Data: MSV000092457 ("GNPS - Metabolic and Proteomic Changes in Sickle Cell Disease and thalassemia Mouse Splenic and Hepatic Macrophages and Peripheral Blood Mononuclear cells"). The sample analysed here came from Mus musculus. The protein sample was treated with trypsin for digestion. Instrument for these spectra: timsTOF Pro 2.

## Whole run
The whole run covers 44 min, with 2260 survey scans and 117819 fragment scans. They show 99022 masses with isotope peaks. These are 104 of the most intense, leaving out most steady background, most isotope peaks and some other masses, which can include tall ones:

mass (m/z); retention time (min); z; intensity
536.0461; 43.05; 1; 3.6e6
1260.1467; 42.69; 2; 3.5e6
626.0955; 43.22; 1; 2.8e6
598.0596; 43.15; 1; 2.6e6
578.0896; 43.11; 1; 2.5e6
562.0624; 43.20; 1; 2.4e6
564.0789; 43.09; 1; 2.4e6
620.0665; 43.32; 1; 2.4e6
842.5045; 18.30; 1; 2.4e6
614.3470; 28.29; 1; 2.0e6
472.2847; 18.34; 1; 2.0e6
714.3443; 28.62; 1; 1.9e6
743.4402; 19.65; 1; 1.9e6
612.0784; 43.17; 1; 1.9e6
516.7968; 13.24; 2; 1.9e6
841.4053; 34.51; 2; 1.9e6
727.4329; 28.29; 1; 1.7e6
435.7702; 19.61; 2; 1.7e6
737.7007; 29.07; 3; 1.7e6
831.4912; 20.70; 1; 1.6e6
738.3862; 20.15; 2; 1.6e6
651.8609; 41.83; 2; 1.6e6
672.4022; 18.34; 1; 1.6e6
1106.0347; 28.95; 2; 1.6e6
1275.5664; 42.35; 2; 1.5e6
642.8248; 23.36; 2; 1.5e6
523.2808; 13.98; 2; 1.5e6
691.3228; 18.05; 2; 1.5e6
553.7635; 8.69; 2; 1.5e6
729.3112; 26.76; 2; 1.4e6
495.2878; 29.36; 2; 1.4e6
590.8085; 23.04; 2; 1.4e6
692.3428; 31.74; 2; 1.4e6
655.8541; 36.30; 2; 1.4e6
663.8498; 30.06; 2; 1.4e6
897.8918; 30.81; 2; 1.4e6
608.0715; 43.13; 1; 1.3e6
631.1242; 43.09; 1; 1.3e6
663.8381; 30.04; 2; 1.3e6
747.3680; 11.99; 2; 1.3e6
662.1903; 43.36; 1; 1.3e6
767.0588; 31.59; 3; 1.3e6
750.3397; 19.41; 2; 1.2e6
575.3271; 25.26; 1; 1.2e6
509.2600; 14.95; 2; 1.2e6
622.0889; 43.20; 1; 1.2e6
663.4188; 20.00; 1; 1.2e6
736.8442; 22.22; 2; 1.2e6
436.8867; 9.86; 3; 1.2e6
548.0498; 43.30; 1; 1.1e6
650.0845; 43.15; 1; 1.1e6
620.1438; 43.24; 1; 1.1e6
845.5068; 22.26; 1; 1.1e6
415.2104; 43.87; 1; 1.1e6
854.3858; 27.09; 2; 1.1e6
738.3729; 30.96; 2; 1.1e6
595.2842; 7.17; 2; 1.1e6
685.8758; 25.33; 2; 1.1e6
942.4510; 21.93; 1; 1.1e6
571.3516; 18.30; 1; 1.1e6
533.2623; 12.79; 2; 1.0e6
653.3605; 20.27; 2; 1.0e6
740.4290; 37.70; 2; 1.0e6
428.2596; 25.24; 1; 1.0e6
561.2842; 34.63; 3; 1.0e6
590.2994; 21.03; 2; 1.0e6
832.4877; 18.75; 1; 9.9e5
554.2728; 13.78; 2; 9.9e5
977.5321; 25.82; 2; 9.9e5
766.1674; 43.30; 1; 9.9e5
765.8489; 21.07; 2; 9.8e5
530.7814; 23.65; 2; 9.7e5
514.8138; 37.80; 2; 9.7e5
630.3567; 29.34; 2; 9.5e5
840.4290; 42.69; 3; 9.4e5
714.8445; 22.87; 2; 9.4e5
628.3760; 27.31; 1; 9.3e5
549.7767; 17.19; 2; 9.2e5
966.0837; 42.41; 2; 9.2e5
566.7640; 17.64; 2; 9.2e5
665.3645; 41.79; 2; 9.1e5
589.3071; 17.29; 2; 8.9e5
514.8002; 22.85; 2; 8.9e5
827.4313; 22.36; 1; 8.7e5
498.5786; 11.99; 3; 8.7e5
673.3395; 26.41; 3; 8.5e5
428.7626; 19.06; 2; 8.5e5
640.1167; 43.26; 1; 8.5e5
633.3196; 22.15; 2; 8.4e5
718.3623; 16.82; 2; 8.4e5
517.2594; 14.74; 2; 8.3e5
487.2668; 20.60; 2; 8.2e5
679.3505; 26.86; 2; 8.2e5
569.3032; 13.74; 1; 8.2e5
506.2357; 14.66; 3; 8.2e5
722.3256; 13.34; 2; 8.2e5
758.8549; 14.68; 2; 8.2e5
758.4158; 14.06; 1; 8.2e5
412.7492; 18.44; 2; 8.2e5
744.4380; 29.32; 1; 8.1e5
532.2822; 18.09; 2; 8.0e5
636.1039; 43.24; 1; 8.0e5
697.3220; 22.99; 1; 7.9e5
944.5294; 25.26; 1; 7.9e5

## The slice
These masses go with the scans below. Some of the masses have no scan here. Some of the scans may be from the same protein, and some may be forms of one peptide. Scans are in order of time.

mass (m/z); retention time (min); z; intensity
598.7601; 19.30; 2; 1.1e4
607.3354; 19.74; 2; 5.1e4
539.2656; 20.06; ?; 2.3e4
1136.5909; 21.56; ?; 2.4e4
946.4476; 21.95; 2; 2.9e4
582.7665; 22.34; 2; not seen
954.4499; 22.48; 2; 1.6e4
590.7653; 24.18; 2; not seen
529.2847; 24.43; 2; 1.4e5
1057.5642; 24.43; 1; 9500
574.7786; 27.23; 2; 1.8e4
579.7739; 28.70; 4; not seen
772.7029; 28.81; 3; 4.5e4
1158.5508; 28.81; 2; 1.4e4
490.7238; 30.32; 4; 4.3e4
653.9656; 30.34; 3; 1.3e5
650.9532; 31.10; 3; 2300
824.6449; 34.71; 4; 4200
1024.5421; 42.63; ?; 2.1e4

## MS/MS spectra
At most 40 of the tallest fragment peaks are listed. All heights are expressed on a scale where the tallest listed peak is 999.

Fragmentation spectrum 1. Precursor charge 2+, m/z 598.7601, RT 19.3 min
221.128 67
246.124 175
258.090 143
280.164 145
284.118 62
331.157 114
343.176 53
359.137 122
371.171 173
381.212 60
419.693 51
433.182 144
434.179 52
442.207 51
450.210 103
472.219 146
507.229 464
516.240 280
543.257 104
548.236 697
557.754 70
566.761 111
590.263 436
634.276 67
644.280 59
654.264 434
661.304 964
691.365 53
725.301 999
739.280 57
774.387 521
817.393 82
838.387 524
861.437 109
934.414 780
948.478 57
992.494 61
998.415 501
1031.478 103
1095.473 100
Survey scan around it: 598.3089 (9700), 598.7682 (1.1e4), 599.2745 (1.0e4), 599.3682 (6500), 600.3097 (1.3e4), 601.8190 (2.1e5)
Call: TPC[+57.0215]LAM[+15.9949]GW[+31.9898]GR
Est. probability: 0.85
Protein: Neutrophil elastase (Elane, Q3UP87)
Peak labels:
  258.09 internal-PC[+57.0215]
  359.14 b3
  371.17 internal-PC[+57.0215]L
  419.69 y7 2+
  433.18 y3-NH3
  442.21 internal-PC[+57.0215]LA
  450.21 y3
  472.22 b4
  507.23 y4
  516.24 y9-CH4SO 2+
  543.26 b5
  548.24 y9 2+
  566.76 precursor-CH4SO 2+
  590.26 y5-CH4SO
  654.26 y5
  661.30 y6-CH4SO
  725.30 y6
  774.39 y7-CH4SO
  838.39 y7
  934.41 y8-CH4SO
  998.42 y8
  1095.47 y9

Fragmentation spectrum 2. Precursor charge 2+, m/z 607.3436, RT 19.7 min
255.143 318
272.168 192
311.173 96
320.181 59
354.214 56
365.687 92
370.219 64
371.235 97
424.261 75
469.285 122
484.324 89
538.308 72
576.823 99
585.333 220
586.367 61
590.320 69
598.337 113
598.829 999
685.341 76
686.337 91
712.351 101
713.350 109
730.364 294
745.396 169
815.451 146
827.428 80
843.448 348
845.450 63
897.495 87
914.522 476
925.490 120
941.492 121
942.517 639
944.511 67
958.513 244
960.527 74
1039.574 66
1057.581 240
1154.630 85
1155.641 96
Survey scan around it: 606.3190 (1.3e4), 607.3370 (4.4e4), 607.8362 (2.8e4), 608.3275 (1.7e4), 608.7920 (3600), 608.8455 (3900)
Call: RVNVC[+57.0215]TLVPR
Est. probability: 0.99
Protein: Neutrophil elastase (Elane, Q3UP87)
Peak labels:
  255.14 y2-NH3
  272.17 y2
  354.21 y3-NH3
  365.69 b6 2+
  370.22 b3
  371.24 y3
  469.29 b4
  484.32 y4
  598.34 precursor-H2O 2+
  598.83 precursor-NH3 2+
  712.35 b6-H2O
  713.35 b6-NH3
  730.36 b6
  745.40 y6
  815.45 a7
  827.43 y7-NH3
  843.45 b7
  914.52 a8
  925.49 b8-NH3
  941.49 y8-NH3
  942.52 b8
  958.51 y8
  1039.57 b9
  1057.58 y9

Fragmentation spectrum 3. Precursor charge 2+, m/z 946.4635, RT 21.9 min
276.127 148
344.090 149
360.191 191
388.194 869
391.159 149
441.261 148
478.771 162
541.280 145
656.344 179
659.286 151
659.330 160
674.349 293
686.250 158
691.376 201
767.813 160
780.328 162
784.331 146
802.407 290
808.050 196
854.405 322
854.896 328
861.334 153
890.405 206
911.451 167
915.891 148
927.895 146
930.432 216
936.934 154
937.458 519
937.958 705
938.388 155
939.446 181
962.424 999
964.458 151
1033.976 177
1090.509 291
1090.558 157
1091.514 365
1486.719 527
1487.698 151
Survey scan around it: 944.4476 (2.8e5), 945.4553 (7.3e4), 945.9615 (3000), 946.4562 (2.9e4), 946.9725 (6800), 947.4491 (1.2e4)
Call: ALFQDVQKPSQDEW[+15.9949]GK
Est. probability: 0.35
Protein: Ferritin light chain 1 (Ftl1, P29391), if the peptide is right
Peak labels:
  391.16 internal-FQD
  656.34 b6-H2O
  659.33 y11 2+
  674.35 b6
  802.41 b7
  854.41 y14 2+
  937.46 precursor-H2O 2+
  937.96 precursor-NH3 2+
  962.42 y8
  1090.51 y9
  1091.51 y9 isotope
  1486.72 b13

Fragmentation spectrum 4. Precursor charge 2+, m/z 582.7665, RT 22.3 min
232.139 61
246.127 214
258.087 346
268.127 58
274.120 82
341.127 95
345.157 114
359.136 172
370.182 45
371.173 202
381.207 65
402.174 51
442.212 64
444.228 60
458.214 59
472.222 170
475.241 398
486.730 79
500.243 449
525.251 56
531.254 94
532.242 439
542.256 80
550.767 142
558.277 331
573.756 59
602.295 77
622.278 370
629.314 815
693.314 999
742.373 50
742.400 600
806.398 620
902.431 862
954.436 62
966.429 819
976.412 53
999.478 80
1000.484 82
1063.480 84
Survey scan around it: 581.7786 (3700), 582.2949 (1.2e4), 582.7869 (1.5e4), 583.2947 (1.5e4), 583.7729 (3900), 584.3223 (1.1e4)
Relative to scan 1, the neutral mass is about 31.99 Da lighter. The peaks in common include that scan's b3 and b4. Shifted by that mass: that scan's y4 to 475.24, y5 to 622.28, y6 to 693.31, y7 to 806.40, y8 to 966.43.
Call: TPC[+57.0215]LAM[+15.9949]GWGR
Est. probability: 0.99
Protein: Neutrophil elastase (Elane, Q3UP87)
Peak labels:
  232.14 y2
  246.13 internal-C[+57.0215]L-CO
  274.12 internal-C[+57.0215]L
  341.13 b3-H2O
  345.16 internal-C[+57.0215]LA
  359.14 b3
  371.17 internal-PC[+57.0215]L
  442.21 internal-PC[+57.0215]LA
  444.23 a4
  458.21 y4-NH3
  472.22 b4
  475.24 y4
  500.24 y9-CH4SO 2+
  525.25 b5-H2O
  532.24 y9 2+
  550.77 precursor-CH4SO 2+
  558.28 y5-CH4SO
  622.28 y5
  629.31 y6-CH4SO
  693.31 y6
  742.40 y7-CH4SO
  806.40 y7
  902.43 y8-CH4SO
  966.43 y8
  999.48 y9-CH4SO
  1000.48 y9-CH4SO isotope
  1063.48 y9

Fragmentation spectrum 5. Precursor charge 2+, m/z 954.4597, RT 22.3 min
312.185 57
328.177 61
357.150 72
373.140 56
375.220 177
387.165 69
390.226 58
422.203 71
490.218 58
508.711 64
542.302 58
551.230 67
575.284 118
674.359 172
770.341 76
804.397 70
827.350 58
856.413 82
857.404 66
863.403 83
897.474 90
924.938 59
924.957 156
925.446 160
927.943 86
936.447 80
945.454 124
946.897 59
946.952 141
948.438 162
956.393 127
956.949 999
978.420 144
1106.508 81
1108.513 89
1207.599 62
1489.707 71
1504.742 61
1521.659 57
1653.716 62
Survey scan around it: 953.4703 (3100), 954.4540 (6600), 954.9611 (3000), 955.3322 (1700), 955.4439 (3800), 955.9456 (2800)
Call: ALFQDVQKPSQDEW[+31.9898]GK
Est. probability: 0.30
Protein: Ferritin light chain 1 (Ftl1, P29391), if the peptide is right
Peak labels:
  422.20 y3
  575.28 b5
  674.36 b6
  945.45 precursor-H2O 2+
  978.42 y8
  1106.51 y9

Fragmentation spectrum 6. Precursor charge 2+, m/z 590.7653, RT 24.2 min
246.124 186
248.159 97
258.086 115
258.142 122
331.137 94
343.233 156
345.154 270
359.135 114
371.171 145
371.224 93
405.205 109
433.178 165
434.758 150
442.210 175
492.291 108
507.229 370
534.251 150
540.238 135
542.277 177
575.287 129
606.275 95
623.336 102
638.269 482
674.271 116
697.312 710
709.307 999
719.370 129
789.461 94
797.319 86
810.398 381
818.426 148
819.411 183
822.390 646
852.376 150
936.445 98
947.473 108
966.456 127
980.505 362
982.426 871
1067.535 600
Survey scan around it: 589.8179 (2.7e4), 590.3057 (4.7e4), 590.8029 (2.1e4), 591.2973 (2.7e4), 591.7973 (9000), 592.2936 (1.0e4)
Compared with scan 1, this peptide measures about 15.99 Da lighter. Shared peaks include scan 1's b3 and y4. Moved by the same mass, divided by the ion's charge: scan 1's y5 to 638.27, y6 to 709.31, y7 to 822.39, y8 to 982.43, y9 2+ to 540.24.
Call: TPC[+57.0215]LAMGW[+31.9898]GR
Est. probability: 0.85
Protein: Neutrophil elastase (Elane, Q3UP87)
Peak labels:
  359.14 b3
  371.17 internal-PC[+57.0215]L
  433.18 y3-NH3
  442.21 internal-PC[+57.0215]LA
  507.23 y4
  540.24 y9 2+
  638.27 y5
  709.31 y6
  822.39 y7
  982.43 y8

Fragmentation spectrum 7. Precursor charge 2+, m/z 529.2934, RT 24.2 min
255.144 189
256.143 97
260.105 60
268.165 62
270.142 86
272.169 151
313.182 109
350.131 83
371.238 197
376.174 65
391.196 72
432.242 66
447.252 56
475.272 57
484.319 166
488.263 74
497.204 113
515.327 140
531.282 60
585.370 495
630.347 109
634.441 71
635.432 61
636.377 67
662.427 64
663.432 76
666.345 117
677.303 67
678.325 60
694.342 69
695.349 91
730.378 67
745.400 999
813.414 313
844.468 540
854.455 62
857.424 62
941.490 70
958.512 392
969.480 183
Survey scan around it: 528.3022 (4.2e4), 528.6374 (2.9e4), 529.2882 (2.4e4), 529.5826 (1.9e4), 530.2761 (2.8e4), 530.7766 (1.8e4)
Against scan 2, the neutral mass is about 156.10 Da lighter. Shared peaks include that scan's y2, y3, y4, y6 and y8. Moved by the same mass: that scan's b4 to 313.18 (b3 here).
Call: VNVC[+57.0215]TLVPR
Est. probability: 0.99
Protein: Neutrophil elastase (Elane, Q3UP87)
Peak labels:
  255.14 y2-NH3
  260.11 internal-VC[+57.0215]
  272.17 y2
  313.18 b3
  371.24 y3
  484.32 y4
  585.37 y5
  745.40 y6
  844.47 y7
  941.49 y8-NH3
  958.51 y8

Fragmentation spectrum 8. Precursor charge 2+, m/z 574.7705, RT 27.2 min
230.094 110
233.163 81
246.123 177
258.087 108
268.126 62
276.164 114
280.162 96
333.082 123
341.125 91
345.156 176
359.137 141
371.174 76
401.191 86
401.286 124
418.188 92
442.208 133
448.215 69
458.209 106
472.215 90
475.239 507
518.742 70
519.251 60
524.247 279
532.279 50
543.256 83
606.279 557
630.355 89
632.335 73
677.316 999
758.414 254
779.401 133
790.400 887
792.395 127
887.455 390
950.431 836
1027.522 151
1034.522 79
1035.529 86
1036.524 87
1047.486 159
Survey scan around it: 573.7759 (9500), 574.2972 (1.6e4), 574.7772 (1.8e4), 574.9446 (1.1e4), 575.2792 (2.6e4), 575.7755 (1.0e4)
Compared with scan 4, the neutral mass is about 15.99 Da lighter. The peaks in common include that scan's b3 and y4. Moved by the same mass: that scan's y5 to 606.28, y6 to 677.32, y7 to 790.40, y8 to 950.43, y9 to 1047.49.
Call: TPC[+57.0215]LAMGWGR
Est. probability: 0.99
Protein: Neutrophil elastase (Elane, Q3UP87)
Peak labels:
  230.09 internal-PC[+57.0215]-CO
  258.09 internal-PC[+57.0215]
  341.13 b3-H2O
  345.16 internal-C[+57.0215]LA
  359.14 b3
  401.19 y3-NH3
  442.21 internal-PC[+57.0215]LA
  458.21 y4-NH3
  475.24 y4
  524.25 y9 2+
  543.26 b5
  606.28 y5
  677.32 y6
  790.40 y7
  950.43 y8
  1047.49 y9
Probably co-isolated: IPC[+57.0215]FLAGDTR [z=2] - y2 276.16, b3 371.17, y4 448.22, y5 519.25, y6 632.34, y7 779.40

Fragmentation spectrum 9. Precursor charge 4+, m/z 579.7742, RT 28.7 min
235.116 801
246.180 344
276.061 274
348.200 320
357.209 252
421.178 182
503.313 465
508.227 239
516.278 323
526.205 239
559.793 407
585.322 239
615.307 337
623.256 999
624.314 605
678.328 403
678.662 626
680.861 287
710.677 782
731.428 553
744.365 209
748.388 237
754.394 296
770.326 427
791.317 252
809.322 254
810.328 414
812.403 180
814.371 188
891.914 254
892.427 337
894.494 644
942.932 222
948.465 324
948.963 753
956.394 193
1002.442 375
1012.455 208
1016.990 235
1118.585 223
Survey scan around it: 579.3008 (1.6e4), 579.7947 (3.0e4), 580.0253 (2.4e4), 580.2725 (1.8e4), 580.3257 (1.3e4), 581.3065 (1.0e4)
Call: ADPHLC[+57.0215]DFLESHYLDKEVK
Est. probability: 0.99
Protein: a variant or close relative of Ferritin light chain 1 (Ftl1, P29391)
Peak labels:
  235.12 internal-PH
  246.18 y2
  276.06 internal-C[+57.0215]D
  348.20 internal-PHL
  357.21 y3-H2O
  421.18 b4
  503.31 y4
  516.28 y8 2+
  526.21 internal-HLC[+57.0215]D
  559.79 y9 2+
  615.31 y10-H2O 2+
  623.26 internal-PHLC[+57.0215]D
  624.31 y10 2+
  678.33 y16 3+
  678.66 y16 3+ isotope
  680.86 y11 2+
  710.68 y17 3+
  731.43 y6
  754.39 y12 2+
  770.33 internal-PHLC[+57.0215]DF
  791.32 b7-H2O
  809.32 b7
  891.91 y14 2+
  894.49 y7
  948.47 y15 2+
  956.39 b8
  1016.99 y16 2+
  1118.59 y9

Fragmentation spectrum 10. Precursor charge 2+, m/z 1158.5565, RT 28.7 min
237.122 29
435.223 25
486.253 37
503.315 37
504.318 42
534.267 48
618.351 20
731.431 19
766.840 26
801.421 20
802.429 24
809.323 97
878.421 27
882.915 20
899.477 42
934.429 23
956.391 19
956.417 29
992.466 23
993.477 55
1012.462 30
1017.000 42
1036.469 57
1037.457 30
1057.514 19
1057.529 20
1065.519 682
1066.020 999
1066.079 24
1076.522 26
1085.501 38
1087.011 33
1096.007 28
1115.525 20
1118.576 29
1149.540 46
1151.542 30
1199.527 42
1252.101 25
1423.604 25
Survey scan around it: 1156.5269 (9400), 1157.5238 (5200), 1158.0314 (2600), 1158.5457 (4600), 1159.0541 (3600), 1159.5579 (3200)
The same neutral mass as scan 9, in a different charge state and at about the same time. The peaks in common include scan 9's b7, b8, y4, y6, y9 and y16 2+.
Call: ADPHLC[+57.0215]DFLESHYLDKEVK
Est. probability: 0.99
Protein: a variant or close relative of Ferritin light chain 1 (Ftl1, P29391)
Peak labels:
  486.25 internal-LDKE
  503.32 y4
  534.27 b5
  618.35 y5
  731.43 y6
  809.32 b7
  882.92 y14-H2O 2+
  956.39 b8
  1017.00 y16 2+
  1065.52 y17 2+
  1066.02 y17 2+ isotope
  1085.50 b18 2+
  1118.58 y9
  1149.54 precursor-H2O 2+

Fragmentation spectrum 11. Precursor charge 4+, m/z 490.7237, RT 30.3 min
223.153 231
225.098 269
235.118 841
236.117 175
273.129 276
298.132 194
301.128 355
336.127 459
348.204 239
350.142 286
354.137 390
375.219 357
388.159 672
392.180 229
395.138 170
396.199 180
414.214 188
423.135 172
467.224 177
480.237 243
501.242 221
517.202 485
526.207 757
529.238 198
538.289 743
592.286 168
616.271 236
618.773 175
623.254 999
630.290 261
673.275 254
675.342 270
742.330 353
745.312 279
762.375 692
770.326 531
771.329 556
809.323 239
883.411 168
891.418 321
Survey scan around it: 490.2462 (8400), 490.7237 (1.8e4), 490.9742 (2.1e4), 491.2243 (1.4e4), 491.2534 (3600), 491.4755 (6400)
Relative to scan 9, this peptide measures about 356.20 Da lighter. Recurring here: scan 9's b7. Moved by the same mass: scan 9's y6 to 375.22 (y3 here), y7 to 538.29 (y4 here), y9 to 762.38 (y6 here).
Call: ADPHLC[+57.0215]DFLESHYLDK
Est. probability: 0.90
Protein: a variant or close relative of Ferritin light chain 1 (Ftl1, P29391)
Peak labels:
  336.13 internal-ESH-H2O
  348.20 internal-PHL
  354.14 internal-ESH
  375.22 y3
  388.16 internal-SHY
  392.18 internal-YLD
  414.21 internal-HYL
  423.14 internal-C[+57.0215]DF
  467.22 internal-LESH
  501.24 internal-SHYL
  517.20 internal-ESHY
  526.21 internal-HLC[+57.0215]D
  529.24 b13 3+
  538.29 y4
  630.29 y15 3+
  675.34 y5
  762.38 y6
  770.33 internal-PHLC[+57.0215]DF
  809.32 b7
  891.42 y7

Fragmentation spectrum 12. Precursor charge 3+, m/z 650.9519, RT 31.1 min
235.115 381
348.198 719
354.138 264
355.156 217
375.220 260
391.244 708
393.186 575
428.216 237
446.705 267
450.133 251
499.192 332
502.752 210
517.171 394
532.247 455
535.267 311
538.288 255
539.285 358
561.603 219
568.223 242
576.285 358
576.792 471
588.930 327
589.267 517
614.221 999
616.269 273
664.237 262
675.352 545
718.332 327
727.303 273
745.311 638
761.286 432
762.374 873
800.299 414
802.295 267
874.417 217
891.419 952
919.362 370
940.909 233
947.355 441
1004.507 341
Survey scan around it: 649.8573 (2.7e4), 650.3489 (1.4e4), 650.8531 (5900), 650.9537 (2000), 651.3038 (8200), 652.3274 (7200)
Call: ADPHLC[+47.9847]DFLESHYLDK
Est. probability: 0.35
Protein: a variant or close relative of Ferritin light chain 1 (Ftl1, P29391), if the peptide is right
Peak labels:
  354.14 internal-ESH
  375.22 y3
  502.75 y8 2+
  517.17 internal-HLC[+47.9847]D
  538.29 y4
  576.29 y9 2+
  576.79 y9 2+ isotope
  588.93 y14 3+
  589.27 y14 3+ isotope
  614.22 internal-PHLC[+47.9847]D
  675.35 y5
  761.29 internal-PHLC[+47.9847]DF
  762.37 y6
  800.30 b7
  891.42 y7
  919.36 a8
  947.36 b8
  1004.51 y8

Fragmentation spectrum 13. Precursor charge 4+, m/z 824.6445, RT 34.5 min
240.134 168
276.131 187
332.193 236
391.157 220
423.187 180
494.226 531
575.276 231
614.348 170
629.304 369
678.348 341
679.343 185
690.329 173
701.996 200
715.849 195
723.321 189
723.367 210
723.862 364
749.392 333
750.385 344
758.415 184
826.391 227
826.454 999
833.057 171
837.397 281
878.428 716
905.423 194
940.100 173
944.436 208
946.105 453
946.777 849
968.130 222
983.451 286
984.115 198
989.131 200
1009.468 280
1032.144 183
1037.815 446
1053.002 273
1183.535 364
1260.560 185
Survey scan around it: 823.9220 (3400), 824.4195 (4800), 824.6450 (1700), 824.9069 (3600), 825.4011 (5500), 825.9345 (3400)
Call: ALFQDVQKPSQDEWGKTQEAMEAALAM[+15.9949]EK
Est. probability: 0.90
Protein: Ferritin light chain 1 (Ftl1, P29391)
Peak labels:
  332.19 b3
  391.16 internal-FQD
  423.19 y3
  494.23 y4
  575.28 b5
  614.35 y6-CH4SO
  678.35 y6
  679.34 b12 2+
  749.39 y7
  878.43 y8
  905.42 y16 2+
  946.11 y25 3+
  1009.47 y9
  1037.82 y27 3+
  1183.54 y21 2+

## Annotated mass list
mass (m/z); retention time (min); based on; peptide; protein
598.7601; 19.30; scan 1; TPC[+57.0215]LAM[+15.9949]GW[+31.9898]GR; Elane
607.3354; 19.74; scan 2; RVNVC[+57.0215]TLVPR; Elane
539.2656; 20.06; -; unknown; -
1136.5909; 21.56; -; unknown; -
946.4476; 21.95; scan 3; ALFQDVQKPSQDEW[+15.9949]GK (only a guess); Ftl1, if the peptide is right
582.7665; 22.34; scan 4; TPC[+57.0215]LAM[+15.9949]GWGR; Elane
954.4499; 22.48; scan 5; ALFQDVQKPSQDEW[+31.9898]GK (only a guess); Ftl1, if the peptide is right
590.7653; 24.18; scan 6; TPC[+57.0215]LAMGW[+31.9898]GR; Elane
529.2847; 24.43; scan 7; VNVC[+57.0215]TLVPR; Elane
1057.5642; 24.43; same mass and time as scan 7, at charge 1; VNVC[+57.0215]TLVPR; Elane
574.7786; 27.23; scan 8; TPC[+57.0215]LAMGWGR; Elane
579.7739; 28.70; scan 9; ADPHLC[+57.0215]DFLESHYLDKEVK; a variant or close relative of Ftl1
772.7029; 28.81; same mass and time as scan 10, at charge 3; ADPHLC[+57.0215]DFLESHYLDKEVK; a variant or close relative of Ftl1
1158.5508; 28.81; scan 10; ADPHLC[+57.0215]DFLESHYLDKEVK; a variant or close relative of Ftl1
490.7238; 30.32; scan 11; ADPHLC[+57.0215]DFLESHYLDK; a variant or close relative of Ftl1
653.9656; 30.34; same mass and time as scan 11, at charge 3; ADPHLC[+57.0215]DFLESHYLDK; a variant or close relative of Ftl1
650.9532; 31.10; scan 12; ADPHLC[+47.9847]DFLESHYLDK (only a guess); a variant or close relative of Ftl1, if the peptide is right
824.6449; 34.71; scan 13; ALFQDVQKPSQDEWGKTQEAMEAALAM[+15.9949]EK; Ftl1
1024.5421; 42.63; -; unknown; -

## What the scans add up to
- Scans 1, 2, 4, 6, 7 and 8: 3 peptides of Neutrophil elastase (Elane, Q3UP87). These scans cover residues 148-157 and 183-192 of its 265 residues.
- Scans 9, 10, 11 and 13: 3 peptides of Ferritin light chain 1 (Ftl1, P29391) or of its close relatives. Scans 3, 5 and 12 may belong here too.